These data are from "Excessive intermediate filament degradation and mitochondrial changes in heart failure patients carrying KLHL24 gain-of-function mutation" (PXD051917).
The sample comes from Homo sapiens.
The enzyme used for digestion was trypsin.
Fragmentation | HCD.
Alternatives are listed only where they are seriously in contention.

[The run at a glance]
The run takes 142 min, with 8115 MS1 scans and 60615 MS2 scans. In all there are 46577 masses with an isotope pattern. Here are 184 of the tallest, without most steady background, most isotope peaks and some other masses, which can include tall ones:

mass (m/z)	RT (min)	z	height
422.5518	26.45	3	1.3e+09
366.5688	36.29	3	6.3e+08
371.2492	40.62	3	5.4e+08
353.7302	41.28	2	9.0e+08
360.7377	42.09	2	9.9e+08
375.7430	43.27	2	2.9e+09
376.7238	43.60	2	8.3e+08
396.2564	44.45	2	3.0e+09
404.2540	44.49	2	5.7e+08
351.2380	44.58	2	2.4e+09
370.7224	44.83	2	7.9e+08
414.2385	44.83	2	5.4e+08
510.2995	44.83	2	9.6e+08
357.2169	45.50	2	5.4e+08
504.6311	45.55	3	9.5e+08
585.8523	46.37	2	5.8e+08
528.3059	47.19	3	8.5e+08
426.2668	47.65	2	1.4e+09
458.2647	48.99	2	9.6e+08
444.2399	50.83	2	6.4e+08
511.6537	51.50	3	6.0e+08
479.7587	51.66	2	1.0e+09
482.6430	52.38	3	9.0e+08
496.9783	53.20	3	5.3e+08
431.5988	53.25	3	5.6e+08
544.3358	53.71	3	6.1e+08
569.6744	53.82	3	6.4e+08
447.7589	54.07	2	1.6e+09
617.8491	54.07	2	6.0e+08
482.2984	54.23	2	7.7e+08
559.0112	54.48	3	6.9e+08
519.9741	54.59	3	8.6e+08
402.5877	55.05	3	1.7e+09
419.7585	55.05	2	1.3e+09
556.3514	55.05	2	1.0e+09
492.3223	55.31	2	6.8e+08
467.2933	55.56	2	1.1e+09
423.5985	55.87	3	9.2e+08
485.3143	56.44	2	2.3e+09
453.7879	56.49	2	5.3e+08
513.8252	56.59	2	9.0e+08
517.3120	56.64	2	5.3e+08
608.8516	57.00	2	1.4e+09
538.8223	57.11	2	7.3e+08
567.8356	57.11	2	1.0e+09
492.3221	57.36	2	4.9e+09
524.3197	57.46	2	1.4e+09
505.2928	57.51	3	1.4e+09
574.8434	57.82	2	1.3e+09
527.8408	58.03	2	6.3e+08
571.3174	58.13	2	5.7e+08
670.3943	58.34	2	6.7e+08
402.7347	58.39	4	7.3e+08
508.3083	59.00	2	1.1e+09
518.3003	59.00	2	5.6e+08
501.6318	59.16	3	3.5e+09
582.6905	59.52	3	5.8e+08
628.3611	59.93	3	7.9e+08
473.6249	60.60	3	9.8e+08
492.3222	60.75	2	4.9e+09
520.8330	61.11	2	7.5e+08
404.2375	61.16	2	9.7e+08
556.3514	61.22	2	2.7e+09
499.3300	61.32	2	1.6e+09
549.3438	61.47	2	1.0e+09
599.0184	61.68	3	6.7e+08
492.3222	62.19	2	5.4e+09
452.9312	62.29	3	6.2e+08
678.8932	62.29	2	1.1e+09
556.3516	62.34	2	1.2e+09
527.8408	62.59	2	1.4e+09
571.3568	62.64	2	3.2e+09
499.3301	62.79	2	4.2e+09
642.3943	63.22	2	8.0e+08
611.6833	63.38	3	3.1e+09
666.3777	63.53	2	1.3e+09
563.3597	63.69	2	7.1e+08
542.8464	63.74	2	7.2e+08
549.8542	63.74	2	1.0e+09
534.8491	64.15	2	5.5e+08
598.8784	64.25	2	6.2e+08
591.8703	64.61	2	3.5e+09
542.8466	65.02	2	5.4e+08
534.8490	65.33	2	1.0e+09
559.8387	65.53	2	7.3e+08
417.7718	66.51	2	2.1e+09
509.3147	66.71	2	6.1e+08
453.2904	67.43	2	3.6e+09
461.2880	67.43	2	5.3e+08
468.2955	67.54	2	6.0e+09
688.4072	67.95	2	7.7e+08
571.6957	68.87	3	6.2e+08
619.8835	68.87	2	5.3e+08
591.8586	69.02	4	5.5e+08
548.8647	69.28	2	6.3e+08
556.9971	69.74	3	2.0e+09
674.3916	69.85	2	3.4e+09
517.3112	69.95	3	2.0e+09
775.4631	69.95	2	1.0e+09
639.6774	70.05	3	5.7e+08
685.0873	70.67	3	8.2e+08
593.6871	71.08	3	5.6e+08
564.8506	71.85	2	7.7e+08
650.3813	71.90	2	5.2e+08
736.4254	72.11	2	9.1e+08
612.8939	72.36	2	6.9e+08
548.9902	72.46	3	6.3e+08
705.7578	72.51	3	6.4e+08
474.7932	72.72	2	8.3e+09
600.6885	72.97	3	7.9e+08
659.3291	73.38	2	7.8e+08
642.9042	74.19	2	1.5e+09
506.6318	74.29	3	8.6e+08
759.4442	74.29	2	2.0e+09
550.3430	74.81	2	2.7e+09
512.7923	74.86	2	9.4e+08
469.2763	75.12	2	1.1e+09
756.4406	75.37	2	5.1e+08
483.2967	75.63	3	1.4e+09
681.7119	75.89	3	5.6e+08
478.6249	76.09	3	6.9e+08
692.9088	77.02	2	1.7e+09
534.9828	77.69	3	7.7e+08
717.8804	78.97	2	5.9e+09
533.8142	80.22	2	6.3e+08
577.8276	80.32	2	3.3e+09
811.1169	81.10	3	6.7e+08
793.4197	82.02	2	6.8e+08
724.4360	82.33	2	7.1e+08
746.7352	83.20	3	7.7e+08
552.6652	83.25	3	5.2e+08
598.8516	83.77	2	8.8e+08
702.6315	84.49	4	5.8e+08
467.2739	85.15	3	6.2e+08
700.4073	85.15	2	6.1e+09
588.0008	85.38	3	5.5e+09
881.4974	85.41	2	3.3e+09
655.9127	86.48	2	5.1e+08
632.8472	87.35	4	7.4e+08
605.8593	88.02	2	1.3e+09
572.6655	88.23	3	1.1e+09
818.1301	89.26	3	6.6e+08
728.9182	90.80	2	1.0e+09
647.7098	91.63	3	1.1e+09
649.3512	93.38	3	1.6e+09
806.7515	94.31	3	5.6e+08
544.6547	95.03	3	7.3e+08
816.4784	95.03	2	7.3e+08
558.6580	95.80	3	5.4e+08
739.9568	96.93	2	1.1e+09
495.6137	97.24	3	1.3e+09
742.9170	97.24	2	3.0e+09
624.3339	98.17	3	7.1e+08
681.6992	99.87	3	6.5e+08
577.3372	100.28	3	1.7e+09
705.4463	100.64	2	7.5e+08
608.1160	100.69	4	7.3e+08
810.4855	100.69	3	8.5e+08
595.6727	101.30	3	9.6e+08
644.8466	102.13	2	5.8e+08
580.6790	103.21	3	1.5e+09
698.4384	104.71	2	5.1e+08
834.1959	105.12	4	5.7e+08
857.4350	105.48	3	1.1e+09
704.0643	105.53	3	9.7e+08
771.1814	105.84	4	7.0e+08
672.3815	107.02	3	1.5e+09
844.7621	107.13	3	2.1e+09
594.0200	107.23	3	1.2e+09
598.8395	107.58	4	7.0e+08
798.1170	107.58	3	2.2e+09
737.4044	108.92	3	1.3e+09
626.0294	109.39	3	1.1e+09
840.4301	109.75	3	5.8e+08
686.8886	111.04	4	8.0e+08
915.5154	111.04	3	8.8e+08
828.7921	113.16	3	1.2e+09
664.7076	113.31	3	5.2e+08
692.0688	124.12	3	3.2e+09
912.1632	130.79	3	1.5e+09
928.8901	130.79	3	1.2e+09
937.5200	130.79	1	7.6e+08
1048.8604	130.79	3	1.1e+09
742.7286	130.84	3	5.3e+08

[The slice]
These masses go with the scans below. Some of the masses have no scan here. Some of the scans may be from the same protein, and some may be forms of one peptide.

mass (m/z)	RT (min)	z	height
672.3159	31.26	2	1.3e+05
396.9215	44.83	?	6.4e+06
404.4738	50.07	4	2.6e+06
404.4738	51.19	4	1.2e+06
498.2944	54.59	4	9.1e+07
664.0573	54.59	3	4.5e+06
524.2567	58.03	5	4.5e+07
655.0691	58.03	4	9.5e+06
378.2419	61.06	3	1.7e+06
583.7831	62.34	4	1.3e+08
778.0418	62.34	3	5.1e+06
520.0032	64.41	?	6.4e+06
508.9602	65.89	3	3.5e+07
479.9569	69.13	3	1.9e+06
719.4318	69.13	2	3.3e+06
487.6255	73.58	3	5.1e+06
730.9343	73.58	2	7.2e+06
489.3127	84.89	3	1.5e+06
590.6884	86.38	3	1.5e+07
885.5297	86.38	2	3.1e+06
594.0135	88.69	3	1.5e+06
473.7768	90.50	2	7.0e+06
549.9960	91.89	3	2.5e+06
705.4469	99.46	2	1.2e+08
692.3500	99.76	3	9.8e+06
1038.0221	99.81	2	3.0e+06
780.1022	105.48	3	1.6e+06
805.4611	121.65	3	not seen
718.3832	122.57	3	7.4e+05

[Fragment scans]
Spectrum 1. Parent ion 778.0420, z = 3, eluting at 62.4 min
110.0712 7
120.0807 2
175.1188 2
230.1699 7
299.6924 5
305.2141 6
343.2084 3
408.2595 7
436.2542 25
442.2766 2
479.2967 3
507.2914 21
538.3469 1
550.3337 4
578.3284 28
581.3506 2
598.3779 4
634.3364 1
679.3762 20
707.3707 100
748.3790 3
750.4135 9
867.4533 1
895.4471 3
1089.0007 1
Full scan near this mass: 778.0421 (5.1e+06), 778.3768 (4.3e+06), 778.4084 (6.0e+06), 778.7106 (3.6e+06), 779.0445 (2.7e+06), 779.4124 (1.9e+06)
Interpreted peaks:
110.07	H immonium
120.08	F immonium
175.12	y1
299.69	y5^2
305.21	cleaved tag
343.21	y3
581.35	y5-NH3
598.38	y5
634.34	b3
748.38	b4
867.45	a5
895.45	b5
Candidate peptides:
#1 (tmtpro)-EAENFHEEDDVDVRPAR (90%)

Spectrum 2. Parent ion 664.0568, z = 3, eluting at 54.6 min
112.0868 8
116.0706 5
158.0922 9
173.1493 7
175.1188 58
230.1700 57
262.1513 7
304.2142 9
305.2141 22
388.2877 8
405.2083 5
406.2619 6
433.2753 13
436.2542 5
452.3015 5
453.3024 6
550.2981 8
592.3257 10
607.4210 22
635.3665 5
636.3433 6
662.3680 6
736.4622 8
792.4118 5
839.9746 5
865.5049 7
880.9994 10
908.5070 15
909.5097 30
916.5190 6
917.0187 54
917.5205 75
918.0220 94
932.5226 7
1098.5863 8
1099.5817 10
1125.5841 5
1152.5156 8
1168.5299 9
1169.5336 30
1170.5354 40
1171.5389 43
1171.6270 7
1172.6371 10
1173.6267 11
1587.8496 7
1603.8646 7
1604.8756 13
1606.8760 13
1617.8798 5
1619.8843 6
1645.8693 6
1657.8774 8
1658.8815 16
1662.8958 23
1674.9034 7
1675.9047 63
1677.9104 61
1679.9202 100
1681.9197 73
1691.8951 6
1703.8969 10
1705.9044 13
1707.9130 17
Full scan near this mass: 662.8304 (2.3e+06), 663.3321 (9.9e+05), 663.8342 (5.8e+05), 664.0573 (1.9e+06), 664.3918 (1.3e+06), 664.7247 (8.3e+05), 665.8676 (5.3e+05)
Interpreted peaks:
112.09	R-NH3 immonium
158.09	y1-NH3
175.12	y1
304.21	y2^2
305.21	cleaved tag
433.28	b1
607.42	y2
736.46	y3
865.50	y4
1125.58	y6
Candidate peptides:
#1 (tmtpro)-QK(tmtpro)MEEEK(tmtpro)R (90%)

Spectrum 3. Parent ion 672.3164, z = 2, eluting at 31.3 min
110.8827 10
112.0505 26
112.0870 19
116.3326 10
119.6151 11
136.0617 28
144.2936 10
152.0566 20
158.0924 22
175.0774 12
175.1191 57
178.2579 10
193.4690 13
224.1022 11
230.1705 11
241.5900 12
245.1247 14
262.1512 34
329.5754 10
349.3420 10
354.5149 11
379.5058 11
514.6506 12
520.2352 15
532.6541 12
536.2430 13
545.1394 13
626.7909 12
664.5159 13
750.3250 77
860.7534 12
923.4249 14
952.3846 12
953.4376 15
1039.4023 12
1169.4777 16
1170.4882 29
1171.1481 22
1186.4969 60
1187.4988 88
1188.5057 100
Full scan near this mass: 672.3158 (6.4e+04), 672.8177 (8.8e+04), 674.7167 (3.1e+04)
Interpreted peaks:
112.09	R-NH3 immonium
158.09	y1-NH3
175.12	y1
245.12	y2-NH3
262.15	y2
520.24	y4
750.33	y6
952.38	y8
953.44	b6
Candidate peptides:
#1 (tmtpro)-SSDTEEESR (95%)

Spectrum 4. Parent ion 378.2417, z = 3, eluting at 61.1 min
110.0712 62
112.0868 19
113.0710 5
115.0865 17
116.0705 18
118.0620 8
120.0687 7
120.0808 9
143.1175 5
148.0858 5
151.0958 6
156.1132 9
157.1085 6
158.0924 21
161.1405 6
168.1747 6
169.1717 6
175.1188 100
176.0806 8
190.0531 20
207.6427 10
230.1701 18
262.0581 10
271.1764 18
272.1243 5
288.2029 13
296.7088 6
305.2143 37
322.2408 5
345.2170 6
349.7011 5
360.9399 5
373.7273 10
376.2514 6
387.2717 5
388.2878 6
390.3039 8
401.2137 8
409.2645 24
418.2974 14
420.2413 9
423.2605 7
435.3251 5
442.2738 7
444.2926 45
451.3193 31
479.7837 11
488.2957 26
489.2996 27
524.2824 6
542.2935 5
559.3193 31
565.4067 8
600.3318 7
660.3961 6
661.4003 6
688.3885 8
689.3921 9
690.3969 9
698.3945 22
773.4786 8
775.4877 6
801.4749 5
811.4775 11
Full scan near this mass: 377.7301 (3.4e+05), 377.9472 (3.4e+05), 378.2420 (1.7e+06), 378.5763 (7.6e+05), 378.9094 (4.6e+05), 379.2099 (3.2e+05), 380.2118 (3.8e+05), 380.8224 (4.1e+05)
Interpreted peaks:
112.09	R-NH3 immonium
157.11	y1-H2O
158.09	y1-NH3
175.12	y1
271.18	y2-NH3
272.12	DGV internal
288.20	y2
305.21	cleaved tag
345.22	b3^2
349.70	y6-NH3^2
373.73	b4^2
387.27	y3
390.30	a1
418.30	b1
423.26	b5^2
444.29	y4
542.29	y5-NH3
559.32	y5
698.39	y6-NH3
Candidate peptides:
#1 (tmtpro)-LRDGVIR (50%)
#2 (tmtpro)-LRDGVLR (50%)

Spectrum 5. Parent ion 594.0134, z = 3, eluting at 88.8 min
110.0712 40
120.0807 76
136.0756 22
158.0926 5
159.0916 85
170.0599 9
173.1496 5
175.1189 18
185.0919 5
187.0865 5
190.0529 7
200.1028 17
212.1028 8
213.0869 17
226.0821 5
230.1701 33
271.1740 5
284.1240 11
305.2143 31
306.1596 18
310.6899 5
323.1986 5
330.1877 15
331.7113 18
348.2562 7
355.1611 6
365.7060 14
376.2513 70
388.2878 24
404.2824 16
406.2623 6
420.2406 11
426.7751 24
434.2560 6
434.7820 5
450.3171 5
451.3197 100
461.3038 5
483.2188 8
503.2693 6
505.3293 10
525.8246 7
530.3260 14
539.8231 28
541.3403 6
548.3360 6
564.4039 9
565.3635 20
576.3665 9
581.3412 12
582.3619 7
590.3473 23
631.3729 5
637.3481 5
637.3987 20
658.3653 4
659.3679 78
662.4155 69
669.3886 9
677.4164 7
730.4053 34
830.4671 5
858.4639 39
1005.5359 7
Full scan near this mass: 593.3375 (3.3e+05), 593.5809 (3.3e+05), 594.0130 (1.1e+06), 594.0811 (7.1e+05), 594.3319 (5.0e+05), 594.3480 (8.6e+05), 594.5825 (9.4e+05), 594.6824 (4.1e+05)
Interpreted peaks:
120.08	F immonium
200.10	AQ internal
212.10	PN internal
284.12	PGE internal
305.21	cleaved tag
323.20	y3-NH3^2
331.71	y3^2
348.26	a1
355.16	PGEA internal
376.25	b1
451.32	y1
483.22	PGEAQ internal
530.33	b3
548.34	y2-NH3
565.36	y2
631.37	a4
659.37	b4
662.42	y3
730.41	b5
830.47	a6
858.46	b6
1005.54	b7
Candidate peptides:
#1 (tmtpro)-APGEAQFIPNK(tmtpro) (99%)

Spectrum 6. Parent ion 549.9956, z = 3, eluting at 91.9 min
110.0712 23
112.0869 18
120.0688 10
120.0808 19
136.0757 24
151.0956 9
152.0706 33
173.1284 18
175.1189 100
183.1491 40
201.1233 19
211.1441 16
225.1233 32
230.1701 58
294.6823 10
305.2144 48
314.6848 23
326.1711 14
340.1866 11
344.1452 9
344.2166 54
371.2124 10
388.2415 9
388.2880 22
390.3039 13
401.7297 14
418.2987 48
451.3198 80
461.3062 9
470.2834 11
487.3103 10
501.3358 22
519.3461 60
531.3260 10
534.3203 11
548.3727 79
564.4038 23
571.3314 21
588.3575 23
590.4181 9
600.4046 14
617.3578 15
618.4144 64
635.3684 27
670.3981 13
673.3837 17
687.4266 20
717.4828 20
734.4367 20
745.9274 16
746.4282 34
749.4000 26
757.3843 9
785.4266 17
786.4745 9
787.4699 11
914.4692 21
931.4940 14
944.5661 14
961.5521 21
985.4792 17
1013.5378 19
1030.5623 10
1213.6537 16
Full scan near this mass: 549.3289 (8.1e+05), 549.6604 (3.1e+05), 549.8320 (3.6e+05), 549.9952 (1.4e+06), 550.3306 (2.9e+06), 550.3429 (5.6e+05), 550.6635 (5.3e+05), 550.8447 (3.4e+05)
Interpreted peaks:
112.09	R-NH3 immonium
173.13	TV-CO internal
175.12	y1
201.12	TV internal
294.68	y5^2
305.21	cleaved tag
344.15	VED internal
344.22	y6^2
371.21	y3-NH3
388.24	y3
390.30	a1
401.73	y7^2
418.30	b1
470.28	y4-NH3
487.31	y4
501.34	b2-H2O
519.35	b2
571.33	y5-NH3
588.36	y5
590.42	a3
600.40	b3-H2O
618.41	b3
670.40	y6-NH3
687.43	y6
717.48	b4
785.43	y7-NH3
914.47	y8-NH3
931.49	y8
961.55	b6
1013.54	y9-NH3
1030.56	y9
1213.65	y11-NH3
Candidate peptides:
#1 (tmtpro)-LTVVEDVTVGRR (99%)

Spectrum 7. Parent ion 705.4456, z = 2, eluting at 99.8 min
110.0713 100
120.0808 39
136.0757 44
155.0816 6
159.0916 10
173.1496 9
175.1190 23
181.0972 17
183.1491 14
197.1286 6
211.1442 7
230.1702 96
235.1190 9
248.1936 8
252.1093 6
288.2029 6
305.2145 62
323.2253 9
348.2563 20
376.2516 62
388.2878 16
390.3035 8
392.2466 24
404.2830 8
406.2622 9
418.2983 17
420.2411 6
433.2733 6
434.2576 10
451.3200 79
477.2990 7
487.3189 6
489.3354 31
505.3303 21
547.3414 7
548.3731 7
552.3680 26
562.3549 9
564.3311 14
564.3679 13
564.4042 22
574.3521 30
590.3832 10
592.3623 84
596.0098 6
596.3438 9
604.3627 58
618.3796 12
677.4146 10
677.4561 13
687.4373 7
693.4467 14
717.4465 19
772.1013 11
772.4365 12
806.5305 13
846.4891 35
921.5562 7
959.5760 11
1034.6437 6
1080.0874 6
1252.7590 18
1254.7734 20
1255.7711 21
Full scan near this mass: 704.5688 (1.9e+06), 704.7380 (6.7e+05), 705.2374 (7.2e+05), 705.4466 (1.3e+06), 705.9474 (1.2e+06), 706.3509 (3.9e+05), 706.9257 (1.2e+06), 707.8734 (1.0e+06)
Interpreted peaks:
305.21	cleaved tag
348.26	a1
376.25	b1
451.32	y1
489.34	b2
564.40	y2
604.36	b3
693.45	y3
717.45	b4
806.53	y4
846.49	b5
921.56	y5
959.58	b6
1034.64	y6
Candidate peptides:
#1 (tmtpro)-AIDLEIK(tmtpro) (99%)

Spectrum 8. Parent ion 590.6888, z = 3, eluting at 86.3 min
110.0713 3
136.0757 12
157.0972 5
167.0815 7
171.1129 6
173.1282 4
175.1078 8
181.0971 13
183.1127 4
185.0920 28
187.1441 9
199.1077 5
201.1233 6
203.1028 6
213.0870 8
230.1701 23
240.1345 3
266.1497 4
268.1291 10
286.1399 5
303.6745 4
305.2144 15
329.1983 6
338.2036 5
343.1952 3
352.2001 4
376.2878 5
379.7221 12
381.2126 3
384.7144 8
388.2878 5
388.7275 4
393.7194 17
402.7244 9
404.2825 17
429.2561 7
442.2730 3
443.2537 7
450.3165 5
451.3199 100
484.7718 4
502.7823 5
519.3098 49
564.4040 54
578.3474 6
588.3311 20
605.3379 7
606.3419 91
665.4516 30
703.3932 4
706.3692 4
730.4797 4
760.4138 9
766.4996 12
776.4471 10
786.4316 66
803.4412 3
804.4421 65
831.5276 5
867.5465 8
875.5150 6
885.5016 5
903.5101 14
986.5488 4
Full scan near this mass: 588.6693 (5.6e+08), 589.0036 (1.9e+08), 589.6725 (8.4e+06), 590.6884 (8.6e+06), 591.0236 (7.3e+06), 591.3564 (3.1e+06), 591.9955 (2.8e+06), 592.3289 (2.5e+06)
Interpreted peaks:
157.10	SP-CO internal
167.08	SP-H2O internal
171.11	PT-CO internal
173.13	TV-CO internal
175.11	TT-CO internal
181.10	PT-H2O internal
183.11	TV-H2O internal
185.09	SP internal
199.11	PT internal
201.12	TV internal
203.10	TT internal
268.13	SPT-H2O internal
286.14	SPT internal
305.21	cleaved tag
376.29	a1
404.28	b1
451.32	y1
519.31	b2
564.40	y2
578.35	a3
588.33	b3-H2O
606.34	b3
665.45	y3
703.39	b4
766.50	y4
776.45	a5
786.43	b5-H2O
804.44	b5
867.55	y5
875.52	a6
885.50	b6-H2O
903.51	b6
986.55	b7-H2O
Candidate peptides:
#1 (tmtpro)-VDSPTVTTTLK(tmtpro) (99%)

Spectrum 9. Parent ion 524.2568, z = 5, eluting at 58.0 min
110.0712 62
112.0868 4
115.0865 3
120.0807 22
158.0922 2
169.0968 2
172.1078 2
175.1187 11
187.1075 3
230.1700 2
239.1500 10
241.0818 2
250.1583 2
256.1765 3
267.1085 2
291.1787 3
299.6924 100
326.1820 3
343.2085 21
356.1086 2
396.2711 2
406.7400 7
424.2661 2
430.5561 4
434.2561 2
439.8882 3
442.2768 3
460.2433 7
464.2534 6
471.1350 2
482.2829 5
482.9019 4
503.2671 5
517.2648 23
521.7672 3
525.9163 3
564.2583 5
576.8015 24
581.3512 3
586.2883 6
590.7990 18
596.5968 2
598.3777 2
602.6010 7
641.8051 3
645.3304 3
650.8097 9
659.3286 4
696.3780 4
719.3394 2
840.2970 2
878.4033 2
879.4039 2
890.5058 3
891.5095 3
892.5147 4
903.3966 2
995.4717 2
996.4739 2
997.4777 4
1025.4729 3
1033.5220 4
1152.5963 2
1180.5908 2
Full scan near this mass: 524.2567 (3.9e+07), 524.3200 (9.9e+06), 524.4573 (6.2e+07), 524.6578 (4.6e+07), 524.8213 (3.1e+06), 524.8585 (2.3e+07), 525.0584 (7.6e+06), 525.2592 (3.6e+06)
Relative to scan 1, the neutral mass is about 285.14 Da heavier. The peaks in common include that scan's y1, y3, y5 and y5^2. Shifted by that mass: that scan's b4 to 1033.52 (b6 here), b5 to 1180.59 (b7 here).
Interpreted peaks:
110.07	H immonium
112.09	R-NH3 immonium
120.08	F immonium
158.09	y1-NH3
169.10	PA internal
172.11	y3^2
175.12	y1
250.16	y4^2
256.18	VR internal
267.11	HE internal
291.18	y5-NH3^2
299.69	y5^2
326.18	y3-NH3
343.21	y3
406.74	y7^2
424.27	VRPA internal
434.26	b1
439.89	b8^3
460.24	b5^2
464.25	y8^2
482.28	y4-NH3
482.90	b9^3
517.26	b6^2
521.77	y9^2
525.92	b10^3
564.26	b11^3
581.35	y5-NH3
586.29	y10^2
590.80	b7^2
598.38	y5
602.60	b12^3
641.81	y11-H2O^2
650.81	y11^2
659.33	b8^2
696.38	y6-NH3
719.34	y12^2
903.40	b12^2
1033.52	b6
1152.60	a7
1180.59	b7
Candidate peptides:
#1 (tmtpro)-EREAENFHEEDDVDVRPAR (99%)

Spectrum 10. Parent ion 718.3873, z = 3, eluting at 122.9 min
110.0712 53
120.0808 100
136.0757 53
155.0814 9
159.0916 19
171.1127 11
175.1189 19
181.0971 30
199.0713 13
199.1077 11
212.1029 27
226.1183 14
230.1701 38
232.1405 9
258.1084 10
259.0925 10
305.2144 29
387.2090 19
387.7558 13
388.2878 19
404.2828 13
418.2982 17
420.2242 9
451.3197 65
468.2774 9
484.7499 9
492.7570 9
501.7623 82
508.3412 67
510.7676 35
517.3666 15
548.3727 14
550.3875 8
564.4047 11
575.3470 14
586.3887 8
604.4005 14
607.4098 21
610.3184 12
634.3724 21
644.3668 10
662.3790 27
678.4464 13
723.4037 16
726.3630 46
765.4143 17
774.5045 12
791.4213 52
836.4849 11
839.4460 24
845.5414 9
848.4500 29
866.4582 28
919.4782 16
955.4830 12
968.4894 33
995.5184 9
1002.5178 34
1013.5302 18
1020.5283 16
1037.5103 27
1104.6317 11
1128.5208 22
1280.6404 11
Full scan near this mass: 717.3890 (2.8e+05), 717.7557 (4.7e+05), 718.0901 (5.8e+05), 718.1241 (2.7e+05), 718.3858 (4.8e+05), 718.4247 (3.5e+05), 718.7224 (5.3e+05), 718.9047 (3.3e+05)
Interpreted peaks:
136.08	Y immonium
305.21	cleaved tag
451.32	y1
468.28	b1
508.34	y2
607.41	y3
678.45	y4
726.36	b3
839.45	b4
968.49	b5
1128.52	b6
Candidate peptides:
#1 (tmtpro)-YEELEC(cam)LYAAVGK(tmtpro) (99%)

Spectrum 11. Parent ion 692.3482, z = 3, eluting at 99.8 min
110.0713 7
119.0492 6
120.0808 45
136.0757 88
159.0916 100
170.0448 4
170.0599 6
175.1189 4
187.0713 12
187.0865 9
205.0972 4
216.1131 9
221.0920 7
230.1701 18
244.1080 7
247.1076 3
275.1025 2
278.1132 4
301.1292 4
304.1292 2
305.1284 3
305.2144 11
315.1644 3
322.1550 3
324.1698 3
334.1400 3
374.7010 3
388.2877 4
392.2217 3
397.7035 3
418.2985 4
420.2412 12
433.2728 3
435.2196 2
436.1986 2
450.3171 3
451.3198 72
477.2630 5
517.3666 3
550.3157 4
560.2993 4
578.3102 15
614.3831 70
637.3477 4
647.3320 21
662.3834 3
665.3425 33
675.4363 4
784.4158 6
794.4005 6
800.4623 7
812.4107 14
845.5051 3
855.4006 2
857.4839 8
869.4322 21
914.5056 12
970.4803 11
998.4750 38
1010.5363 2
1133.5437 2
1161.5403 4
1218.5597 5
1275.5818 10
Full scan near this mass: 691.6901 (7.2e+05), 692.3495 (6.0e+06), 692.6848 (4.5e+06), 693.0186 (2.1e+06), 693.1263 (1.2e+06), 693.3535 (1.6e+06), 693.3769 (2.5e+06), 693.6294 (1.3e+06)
Interpreted peaks:
120.08	F immonium
136.08	Y immonium
159.09	W immonium
187.07	GE internal
205.10	FG internal
216.11	GW-CO internal
221.09	YG internal
244.11	GW internal
278.11	YGG internal
301.13	GGW internal
305.21	cleaved tag
334.14	FGE internal
392.22	y3-NH3^2
420.24	b1
451.32	y1
477.26	b2
550.32	a3
560.30	b3-H2O
578.31	b3
614.38	y2
637.35	a4
647.33	b4-H2O
665.34	b4
784.42	a5
794.40	b5-H2O
800.46	y3
812.41	b5
857.48	y4
869.43	b6
914.51	y5
970.48	a7
998.48	b7
1133.54	a8
1161.54	b8
1218.56	b9
1275.58	b10
Candidate peptides:
#1 (tmtpro)-DGTSFGEYGGWYK(tmtpro) (99%)

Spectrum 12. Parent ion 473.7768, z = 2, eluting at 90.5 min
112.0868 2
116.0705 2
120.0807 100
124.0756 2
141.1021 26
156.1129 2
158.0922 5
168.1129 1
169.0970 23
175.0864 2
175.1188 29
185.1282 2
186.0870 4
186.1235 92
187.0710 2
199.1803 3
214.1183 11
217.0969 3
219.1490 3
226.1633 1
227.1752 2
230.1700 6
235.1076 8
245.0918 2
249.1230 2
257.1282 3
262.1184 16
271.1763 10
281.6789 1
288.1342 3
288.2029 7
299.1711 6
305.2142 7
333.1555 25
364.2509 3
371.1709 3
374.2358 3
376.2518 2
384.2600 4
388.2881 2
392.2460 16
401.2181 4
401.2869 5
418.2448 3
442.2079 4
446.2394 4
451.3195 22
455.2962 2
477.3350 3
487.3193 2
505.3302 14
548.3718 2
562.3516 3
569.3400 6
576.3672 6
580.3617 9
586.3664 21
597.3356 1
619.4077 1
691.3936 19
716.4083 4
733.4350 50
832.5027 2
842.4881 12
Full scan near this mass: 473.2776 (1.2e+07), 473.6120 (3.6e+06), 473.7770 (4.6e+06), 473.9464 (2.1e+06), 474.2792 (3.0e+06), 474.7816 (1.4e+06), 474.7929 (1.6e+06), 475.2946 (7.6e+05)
Interpreted peaks: none
Candidate peptides: no peptide assigned

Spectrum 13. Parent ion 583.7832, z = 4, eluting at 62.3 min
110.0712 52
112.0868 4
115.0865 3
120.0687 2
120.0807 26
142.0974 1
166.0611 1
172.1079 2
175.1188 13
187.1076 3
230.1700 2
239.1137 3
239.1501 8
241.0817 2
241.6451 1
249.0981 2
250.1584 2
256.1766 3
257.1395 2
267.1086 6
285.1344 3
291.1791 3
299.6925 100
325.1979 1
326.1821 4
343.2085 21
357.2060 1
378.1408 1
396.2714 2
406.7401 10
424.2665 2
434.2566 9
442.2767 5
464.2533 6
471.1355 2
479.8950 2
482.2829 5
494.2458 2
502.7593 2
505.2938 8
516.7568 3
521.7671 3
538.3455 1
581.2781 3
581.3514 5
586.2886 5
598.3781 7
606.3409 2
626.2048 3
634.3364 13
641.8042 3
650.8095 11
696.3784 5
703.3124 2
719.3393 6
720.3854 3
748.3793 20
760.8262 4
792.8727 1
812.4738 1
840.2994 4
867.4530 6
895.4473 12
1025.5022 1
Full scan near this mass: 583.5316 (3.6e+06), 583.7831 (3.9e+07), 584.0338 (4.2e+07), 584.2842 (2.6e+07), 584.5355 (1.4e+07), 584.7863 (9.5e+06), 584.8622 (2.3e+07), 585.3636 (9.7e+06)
The same neutral mass as scan 1, in a different charge state and at about the same time. Recurring here: scan 1's b3, b4, b5, y1, y3, y5 and y5^2.
Interpreted peaks:
110.07	H immonium
112.09	R-NH3 immonium
120.08	F immonium
172.11	y3^2
175.12	y1
239.11	HE-CO internal
241.65	y4-NH3^2
249.10	HE-H2O internal
250.16	y4^2
256.18	VR internal
257.14	FH-CO internal
267.11	HE internal
285.13	FH internal
291.18	y5-NH3^2
299.69	y5^2
325.20	y3-H2O
326.18	y3-NH3
343.21	y3
357.21	y6^2
406.74	y7^2
424.27	VRPA internal
434.26	b1
464.25	y8^2
479.90	y12^3
482.28	y4-NH3
505.29	b2
516.76	b6^2
521.77	y9^2
581.28	b7^2
581.35	y5-NH3
586.29	y10^2
598.38	y5
606.34	a3
634.34	b3
641.80	y11-H2O^2
650.81	y11^2
696.38	y6-NH3
703.31	b9^2
719.34	y12^2
720.39	a4
748.38	b4
760.83	b10^2
792.87	y13^2
812.47	y7
867.45	a5
895.45	b5
1025.50	y9-NH3
Candidate peptides:
#1 (tmtpro)-EAENFHEEDDVDVRPAR (99%)

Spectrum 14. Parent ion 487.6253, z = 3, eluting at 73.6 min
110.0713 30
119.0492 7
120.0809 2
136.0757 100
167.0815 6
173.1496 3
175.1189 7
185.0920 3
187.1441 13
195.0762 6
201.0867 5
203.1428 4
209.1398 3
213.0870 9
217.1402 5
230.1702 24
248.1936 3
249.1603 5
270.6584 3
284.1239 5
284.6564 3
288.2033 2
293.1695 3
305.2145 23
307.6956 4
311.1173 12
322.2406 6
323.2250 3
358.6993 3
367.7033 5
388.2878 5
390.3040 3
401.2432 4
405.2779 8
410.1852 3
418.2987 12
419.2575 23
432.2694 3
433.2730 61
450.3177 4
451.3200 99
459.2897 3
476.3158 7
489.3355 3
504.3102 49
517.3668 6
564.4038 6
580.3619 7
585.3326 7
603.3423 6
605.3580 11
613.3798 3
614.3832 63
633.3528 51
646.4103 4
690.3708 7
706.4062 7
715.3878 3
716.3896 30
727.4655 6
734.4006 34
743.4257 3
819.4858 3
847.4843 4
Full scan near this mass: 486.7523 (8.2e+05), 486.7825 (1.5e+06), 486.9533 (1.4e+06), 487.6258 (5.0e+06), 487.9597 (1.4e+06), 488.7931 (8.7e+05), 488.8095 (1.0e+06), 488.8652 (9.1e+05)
Interpreted peaks:
136.08	Y immonium
201.09	AE internal
305.21	cleaved tag
307.70	y2^2
405.28	a1
433.27	b1
451.32	y1
476.32	a2
504.31	b2
605.36	a3
614.38	y2
633.35	b3
706.41	a4
716.39	b4-H2O
727.47	y3
734.40	b4
819.49	a5
847.48	b5
Candidate peptides:
#1 (tmtpro)-QAETLYK(tmtpro) (99%)

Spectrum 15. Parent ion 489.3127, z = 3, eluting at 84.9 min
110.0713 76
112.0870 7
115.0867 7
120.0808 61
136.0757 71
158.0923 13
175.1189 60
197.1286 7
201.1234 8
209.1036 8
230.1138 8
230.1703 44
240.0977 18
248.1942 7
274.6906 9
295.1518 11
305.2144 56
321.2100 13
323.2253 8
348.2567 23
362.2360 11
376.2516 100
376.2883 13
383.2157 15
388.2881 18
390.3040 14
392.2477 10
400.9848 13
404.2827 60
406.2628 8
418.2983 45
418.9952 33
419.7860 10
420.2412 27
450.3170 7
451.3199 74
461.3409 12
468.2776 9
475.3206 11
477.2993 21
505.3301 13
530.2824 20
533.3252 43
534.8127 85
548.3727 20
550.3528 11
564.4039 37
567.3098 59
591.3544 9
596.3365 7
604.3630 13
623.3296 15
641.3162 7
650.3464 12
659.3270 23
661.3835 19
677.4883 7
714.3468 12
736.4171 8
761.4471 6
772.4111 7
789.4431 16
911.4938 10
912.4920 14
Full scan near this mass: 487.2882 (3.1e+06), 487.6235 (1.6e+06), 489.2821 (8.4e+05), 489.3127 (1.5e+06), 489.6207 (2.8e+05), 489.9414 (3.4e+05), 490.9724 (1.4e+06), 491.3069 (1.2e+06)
Interpreted peaks:
305.21	cleaved tag
376.29	a1
404.28	b1
451.32	y1
505.33	a2
533.33	b2
564.40	y2
661.38	b3
677.49	y3
761.45	a4
772.41	b4-NH3
789.44	b4
Candidate peptides:
#1 (tmtpro)-VEQQILK(tmtpro) (98%)

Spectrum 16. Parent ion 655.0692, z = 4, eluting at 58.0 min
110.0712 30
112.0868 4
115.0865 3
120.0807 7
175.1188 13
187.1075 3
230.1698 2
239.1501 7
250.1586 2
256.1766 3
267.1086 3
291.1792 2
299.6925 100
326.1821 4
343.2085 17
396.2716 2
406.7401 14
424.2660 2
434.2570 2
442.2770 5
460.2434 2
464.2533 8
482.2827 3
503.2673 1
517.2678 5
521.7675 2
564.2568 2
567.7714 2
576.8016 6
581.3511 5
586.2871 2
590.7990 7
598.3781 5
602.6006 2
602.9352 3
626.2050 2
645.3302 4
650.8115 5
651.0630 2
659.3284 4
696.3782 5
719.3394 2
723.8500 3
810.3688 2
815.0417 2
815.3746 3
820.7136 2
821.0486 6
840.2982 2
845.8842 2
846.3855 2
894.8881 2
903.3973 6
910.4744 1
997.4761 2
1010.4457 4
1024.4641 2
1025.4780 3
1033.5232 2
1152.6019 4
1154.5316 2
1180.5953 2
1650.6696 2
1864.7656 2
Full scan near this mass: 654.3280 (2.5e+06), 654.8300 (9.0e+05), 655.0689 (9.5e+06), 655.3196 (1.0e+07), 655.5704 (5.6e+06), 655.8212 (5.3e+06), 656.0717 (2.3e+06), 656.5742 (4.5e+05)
Same neutral mass as scan 9, at another charge and at about the same time. Recurring here: scan 9's y5, y5^2, y7^2, y8^2, y9^2, y10^2, y11^2 and y12^2.
Interpreted peaks:
110.07	H immonium
112.09	R-NH3 immonium
120.08	F immonium
175.12	y1
250.16	y4^2
256.18	VR internal
267.11	HE internal
291.18	y5-NH3^2
299.69	y5^2
326.18	y3-NH3
343.21	y3
406.74	y7^2
424.27	VRPA internal
434.26	b1
460.24	b5^2
464.25	y8^2
482.28	y4-NH3
517.27	b6^2
521.77	y9^2
564.26	b11^3
581.35	y5-NH3
586.29	y10^2
590.80	b7^2
598.38	y5
602.60	b12^3
602.94	b12^3 iso1
650.81	y11^2
659.33	b8^2
696.38	y6-NH3
719.34	y12^2
723.85	b9^2
845.88	b11^2
846.39	b11^2 iso1
894.89	b12-NH3^2
903.40	b12^2
910.47	y8-NH3
1010.45	b14^2
1033.52	b6
1152.60	a7
1180.60	b7
Candidate peptides:
#1 (tmtpro)-EREAENFHEEDDVDVRPAR (99%)

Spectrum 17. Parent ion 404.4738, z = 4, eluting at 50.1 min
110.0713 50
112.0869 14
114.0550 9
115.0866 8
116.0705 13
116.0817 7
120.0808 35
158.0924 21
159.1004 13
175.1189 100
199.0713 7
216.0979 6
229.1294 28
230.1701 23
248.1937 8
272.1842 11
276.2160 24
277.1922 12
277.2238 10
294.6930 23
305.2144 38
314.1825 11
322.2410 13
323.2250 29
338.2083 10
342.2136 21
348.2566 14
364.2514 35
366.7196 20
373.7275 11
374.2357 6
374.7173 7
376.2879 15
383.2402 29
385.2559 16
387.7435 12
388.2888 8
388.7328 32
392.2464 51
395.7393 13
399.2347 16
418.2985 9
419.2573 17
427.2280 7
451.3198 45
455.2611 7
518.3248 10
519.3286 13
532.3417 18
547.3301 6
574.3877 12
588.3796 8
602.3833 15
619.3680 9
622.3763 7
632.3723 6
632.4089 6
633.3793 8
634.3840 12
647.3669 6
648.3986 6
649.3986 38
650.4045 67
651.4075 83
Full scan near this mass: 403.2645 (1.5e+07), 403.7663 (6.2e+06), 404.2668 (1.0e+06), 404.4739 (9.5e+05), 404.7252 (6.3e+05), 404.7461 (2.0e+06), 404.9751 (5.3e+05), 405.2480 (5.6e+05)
Interpreted peaks:
110.07	H immonium
120.08	F immonium
294.69	y2^2
305.21	cleaved tag
338.21	y3^2
373.73	y4^2
419.26	b1
451.32	y1
588.38	y2
Candidate peptides:
#1 (tmtpro)-NESSFASHK(tmtpro) (99%)

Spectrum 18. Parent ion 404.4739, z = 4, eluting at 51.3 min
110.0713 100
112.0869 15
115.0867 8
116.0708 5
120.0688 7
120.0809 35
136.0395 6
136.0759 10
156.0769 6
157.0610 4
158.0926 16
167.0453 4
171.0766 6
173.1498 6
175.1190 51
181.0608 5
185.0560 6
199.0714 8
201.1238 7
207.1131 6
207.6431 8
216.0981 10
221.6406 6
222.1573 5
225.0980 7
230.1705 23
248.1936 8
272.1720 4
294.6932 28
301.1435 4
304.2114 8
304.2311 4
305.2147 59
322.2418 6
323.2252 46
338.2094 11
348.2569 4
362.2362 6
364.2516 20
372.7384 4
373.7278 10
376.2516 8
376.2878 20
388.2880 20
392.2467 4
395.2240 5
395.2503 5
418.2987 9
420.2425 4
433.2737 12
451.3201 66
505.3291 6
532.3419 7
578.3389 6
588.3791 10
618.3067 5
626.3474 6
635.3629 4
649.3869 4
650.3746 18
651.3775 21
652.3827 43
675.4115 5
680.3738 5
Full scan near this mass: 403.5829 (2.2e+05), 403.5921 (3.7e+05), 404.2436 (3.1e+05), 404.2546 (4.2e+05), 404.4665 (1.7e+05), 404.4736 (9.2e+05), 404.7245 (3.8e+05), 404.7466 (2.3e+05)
The same precursor as scan 17. The peaks in common include that scan's y1, y2, y2^2, y3^2 and y4^2.
Interpreted peaks:
110.07	H immonium
120.08	F immonium
294.69	y2^2
305.21	cleaved tag
338.21	y3^2
373.73	y4^2
451.32	y1
588.38	y2
618.31	b3-NH3
675.41	y3
Candidate peptides:
#1 (tmtpro)-NESSFASHK(tmtpro) (95%)

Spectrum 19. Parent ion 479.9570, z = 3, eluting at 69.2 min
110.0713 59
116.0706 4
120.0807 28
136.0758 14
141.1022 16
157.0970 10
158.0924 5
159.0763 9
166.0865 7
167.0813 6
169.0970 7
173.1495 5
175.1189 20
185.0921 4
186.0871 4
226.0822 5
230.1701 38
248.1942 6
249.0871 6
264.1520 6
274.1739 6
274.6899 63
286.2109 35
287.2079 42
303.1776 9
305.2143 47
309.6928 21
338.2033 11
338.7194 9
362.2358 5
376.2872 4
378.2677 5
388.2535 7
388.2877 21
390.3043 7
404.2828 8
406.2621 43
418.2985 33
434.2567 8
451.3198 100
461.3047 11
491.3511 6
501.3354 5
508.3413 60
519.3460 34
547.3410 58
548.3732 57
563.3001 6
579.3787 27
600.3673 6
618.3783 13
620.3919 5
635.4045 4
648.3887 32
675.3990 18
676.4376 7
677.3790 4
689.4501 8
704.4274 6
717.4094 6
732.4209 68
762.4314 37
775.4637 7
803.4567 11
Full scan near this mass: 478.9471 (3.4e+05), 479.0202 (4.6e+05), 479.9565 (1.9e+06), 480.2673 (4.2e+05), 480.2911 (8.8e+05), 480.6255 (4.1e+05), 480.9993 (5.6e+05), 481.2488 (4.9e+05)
Interpreted peaks:
186.09	AGG internal
274.69	y2^2
305.21	cleaved tag
309.69	y3-NH3^2
390.30	a1
418.30	b1
451.32	y1
519.35	a2
547.34	b2
548.37	y2
600.37	b3-H2O
618.38	b3
635.40	y3
675.40	b4
704.43	a5
732.42	b5
775.46	a6
803.46	b6
Candidate peptides:
#1 (tmtpro)-LEAGGASPK(tmtpro) (99%)

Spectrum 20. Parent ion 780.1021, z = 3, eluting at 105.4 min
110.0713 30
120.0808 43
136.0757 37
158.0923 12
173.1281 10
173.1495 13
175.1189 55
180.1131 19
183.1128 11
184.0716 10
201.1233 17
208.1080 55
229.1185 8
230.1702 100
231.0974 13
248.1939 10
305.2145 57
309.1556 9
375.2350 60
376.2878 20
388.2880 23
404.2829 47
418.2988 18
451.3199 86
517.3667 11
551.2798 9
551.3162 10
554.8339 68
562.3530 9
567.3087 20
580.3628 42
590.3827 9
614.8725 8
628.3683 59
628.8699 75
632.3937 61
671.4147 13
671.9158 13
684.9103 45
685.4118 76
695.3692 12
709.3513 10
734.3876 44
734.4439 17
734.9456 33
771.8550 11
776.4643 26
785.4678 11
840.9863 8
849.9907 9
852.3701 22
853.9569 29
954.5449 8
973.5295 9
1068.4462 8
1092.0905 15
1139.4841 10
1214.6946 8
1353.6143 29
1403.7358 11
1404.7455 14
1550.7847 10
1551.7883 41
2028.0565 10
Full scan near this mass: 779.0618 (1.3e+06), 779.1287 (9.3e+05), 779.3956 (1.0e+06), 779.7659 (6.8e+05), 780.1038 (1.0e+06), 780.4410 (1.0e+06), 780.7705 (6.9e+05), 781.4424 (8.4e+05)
Interpreted peaks:
158.09	y1-NH3
175.12	y1
305.21	cleaved tag
375.24	y3
376.29	a1
404.28	b1
517.37	b2
632.39	b3
734.39	y6
853.96	y12^2
973.53	b12-H2O^2
Candidate peptides:
#1 (tmtpro)-VLDPEK(tmtpro)QADMLDSLR (90%)

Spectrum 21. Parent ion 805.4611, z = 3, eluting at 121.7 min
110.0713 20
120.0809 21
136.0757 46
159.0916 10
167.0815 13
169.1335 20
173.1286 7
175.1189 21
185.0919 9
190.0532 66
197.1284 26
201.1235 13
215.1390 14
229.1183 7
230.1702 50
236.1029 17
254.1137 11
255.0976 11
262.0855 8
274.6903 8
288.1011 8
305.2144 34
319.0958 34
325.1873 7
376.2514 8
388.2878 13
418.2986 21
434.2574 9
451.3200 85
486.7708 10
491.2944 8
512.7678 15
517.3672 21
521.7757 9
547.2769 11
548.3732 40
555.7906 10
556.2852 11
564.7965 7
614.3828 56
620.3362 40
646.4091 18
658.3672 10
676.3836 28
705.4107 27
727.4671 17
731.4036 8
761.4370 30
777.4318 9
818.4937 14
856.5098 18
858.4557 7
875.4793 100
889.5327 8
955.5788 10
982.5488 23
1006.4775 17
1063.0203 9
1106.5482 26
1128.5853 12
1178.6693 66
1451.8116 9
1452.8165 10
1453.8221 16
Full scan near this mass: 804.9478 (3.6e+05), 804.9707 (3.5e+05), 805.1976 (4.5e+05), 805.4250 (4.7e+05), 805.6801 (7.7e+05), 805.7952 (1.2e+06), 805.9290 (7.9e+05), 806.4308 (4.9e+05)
Interpreted peaks:
136.08	Y immonium
305.21	cleaved tag
418.30	b1
451.32	y1
517.37	b2
614.38	y2
646.41	b3
727.47	y3
761.44	b4
856.51	y4
858.46	b5-NH3
875.48	b5
955.58	y5
1128.59	b8-H2O
Candidate peptides:
#1 (tmtpro)-LVEDNPSSLSLVEIYK(tmtpro) (99%)

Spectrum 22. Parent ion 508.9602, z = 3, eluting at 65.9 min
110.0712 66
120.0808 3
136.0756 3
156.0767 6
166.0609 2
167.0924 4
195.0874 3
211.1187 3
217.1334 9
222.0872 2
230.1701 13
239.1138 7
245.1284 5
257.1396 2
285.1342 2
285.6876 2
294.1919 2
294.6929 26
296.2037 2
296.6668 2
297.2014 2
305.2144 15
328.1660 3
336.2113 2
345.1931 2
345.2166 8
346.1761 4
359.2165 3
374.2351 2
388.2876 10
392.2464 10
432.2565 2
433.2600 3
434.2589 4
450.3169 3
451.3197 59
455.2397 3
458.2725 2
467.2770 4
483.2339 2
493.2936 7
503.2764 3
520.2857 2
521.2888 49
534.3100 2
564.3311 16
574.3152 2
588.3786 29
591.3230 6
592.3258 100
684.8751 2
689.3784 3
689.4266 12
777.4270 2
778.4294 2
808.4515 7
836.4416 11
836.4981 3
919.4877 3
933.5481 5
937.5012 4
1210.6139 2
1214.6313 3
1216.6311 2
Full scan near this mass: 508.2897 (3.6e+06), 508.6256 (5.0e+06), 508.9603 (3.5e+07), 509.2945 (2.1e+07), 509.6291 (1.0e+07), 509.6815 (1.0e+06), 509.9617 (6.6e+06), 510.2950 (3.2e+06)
Interpreted peaks:
110.07	H immonium
120.08	F immonium
211.12	TH-CO internal
217.13	PF-CO internal
239.11	TH internal
245.13	PF internal
294.69	y2^2
305.21	cleaved tag
328.17	PFT-H2O internal
336.21	y3-H2O^2
345.22	y3^2
346.18	PFT internal
392.25	b1
451.32	y1
458.27	y5-H2O^2
467.28	y5^2
483.23	PFTH internal
493.29	a2
521.29	b2
564.33	a3
574.32	b3-H2O
588.38	y2
592.33	b3
689.38	b4
689.43	y3
808.45	a5
836.44	b5
836.50	y4
919.49	b6-H2O
933.55	y5
937.50	b6
Candidate peptides:
#1 (tmtpro)-SEAPFTHK(tmtpro) (99%)

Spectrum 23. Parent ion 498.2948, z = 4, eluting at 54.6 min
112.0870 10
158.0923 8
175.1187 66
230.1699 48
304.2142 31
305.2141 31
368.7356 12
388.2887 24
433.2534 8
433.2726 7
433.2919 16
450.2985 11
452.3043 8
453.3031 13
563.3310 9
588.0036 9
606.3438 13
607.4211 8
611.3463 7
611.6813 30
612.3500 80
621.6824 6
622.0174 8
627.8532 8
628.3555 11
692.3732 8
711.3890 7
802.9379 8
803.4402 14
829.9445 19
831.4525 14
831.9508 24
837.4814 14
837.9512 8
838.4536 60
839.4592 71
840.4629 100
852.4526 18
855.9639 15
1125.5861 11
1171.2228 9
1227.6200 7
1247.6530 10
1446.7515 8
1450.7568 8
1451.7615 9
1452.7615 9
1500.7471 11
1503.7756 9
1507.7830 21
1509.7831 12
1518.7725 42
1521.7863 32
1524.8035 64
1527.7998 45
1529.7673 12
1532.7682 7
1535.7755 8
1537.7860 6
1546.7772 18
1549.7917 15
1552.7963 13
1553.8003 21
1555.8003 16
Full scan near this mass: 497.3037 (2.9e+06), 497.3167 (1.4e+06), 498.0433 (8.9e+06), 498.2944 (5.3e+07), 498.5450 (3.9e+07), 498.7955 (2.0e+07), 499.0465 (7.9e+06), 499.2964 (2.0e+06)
The same neutral mass as scan 2, in a different charge state and at about the same time. The peaks in common include that scan's b1, y1, y2, y2^2 and y6.
Interpreted peaks:
112.09	R-NH3 immonium
158.09	y1-NH3
175.12	y1
304.21	y2^2
305.21	cleaved tag
368.74	y3^2
433.25	y4^2
433.27	b1
433.29	b2^2
563.33	b4^2
607.42	y2
627.85	b5^2
628.36	b5^2 iso1
692.37	b6^2
1125.59	y6
Candidate peptides:
#1 (tmtpro)-QK(tmtpro)MEEEK(tmtpro)R (90%)

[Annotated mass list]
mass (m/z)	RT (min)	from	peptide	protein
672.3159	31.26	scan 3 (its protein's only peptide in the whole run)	(tmtpro)-SSDTEEESR	RSRC1 (rests on one peptide)
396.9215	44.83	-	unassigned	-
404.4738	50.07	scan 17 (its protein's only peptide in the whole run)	(tmtpro)-NESSFASHK(tmtpro)	RMDN1 (rests on one peptide)
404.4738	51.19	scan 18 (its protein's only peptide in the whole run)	(tmtpro)-NESSFASHK(tmtpro)	RMDN1 (rests on one peptide)
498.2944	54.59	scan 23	(tmtpro)-QK(tmtpro)MEEEK(tmtpro)R	NEXN
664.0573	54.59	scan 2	(tmtpro)-QK(tmtpro)MEEEK(tmtpro)R	NEXN
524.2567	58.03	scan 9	(tmtpro)-EREAENFHEEDDVDVRPAR	NEXN
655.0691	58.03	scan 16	(tmtpro)-EREAENFHEEDDVDVRPAR	NEXN
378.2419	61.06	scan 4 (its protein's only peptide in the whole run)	(tmtpro)-LRDGVIR (I or L uncertain)	SEMA5B (or a close relative) (rests on one peptide)
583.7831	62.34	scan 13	(tmtpro)-EAENFHEEDDVDVRPAR	NEXN
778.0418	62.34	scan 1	(tmtpro)-EAENFHEEDDVDVRPAR	NEXN
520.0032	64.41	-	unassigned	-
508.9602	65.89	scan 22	(tmtpro)-SEAPFTHK(tmtpro)	NEXN
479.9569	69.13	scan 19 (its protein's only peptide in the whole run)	(tmtpro)-LEAGGASPK(tmtpro)	C6orf47 (rests on one peptide)
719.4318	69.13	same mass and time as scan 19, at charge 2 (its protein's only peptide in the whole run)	(tmtpro)-LEAGGASPK(tmtpro)	C6orf47 (rests on one peptide)
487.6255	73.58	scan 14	(tmtpro)-QAETLYK(tmtpro)	KLC1
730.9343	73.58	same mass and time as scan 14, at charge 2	(tmtpro)-QAETLYK(tmtpro)	KLC1
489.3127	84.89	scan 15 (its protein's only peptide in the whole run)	(tmtpro)-VEQQILK(tmtpro)	NCOR1 (or a close relative) (rests on one peptide)
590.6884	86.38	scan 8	(tmtpro)-VDSPTVTTTLK(tmtpro)	KLC1
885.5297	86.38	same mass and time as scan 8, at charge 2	(tmtpro)-VDSPTVTTTLK(tmtpro)	KLC1
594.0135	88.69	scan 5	(tmtpro)-APGEAQFIPNK(tmtpro)	TRRAP
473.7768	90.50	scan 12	unassigned	-
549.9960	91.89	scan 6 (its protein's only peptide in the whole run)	(tmtpro)-LTVVEDVTVGRR	ZFYVE21 (rests on one peptide)
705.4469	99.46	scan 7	(tmtpro)-AIDLEIK(tmtpro)	NEXN
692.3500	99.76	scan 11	(tmtpro)-DGTSFGEYGGWYK(tmtpro)	KLC1
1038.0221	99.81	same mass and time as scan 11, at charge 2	(tmtpro)-DGTSFGEYGGWYK(tmtpro)	KLC1
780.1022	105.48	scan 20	(tmtpro)-VLDPEK(tmtpro)QADMLDSLR	TRRAP
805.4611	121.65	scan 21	(tmtpro)-LVEDNPSSLSLVEIYK(tmtpro)	TRRAP
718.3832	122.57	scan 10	(tmtpro)-YEELEC(cam)LYAAVGK(tmtpro)	TRRAP

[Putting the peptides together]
- Scans 1, 2, 7, 9, 13, 16, 22 and 23: 5 peptides of Nexilin (NEXN, Q0ZGT2). These scans cover residues 384-391, 476-501 and 503-510 of its 675 residues.
- Scans 5, 10, 20 and 21: 4 peptides of Transformation/transcription domain-associated protein (TRRAP, Q9Y4A5). These scans cover residues 569-579, 1815-1829, 2236-2248 and 3583-3598 of its 3859 residues.
- Scans 8, 11 and 14: 3 peptides of Kinesin light chain 1 (KLC1, Q07866). These scans cover residues 399-405, 442-454 and 458-468 of its 573 residues.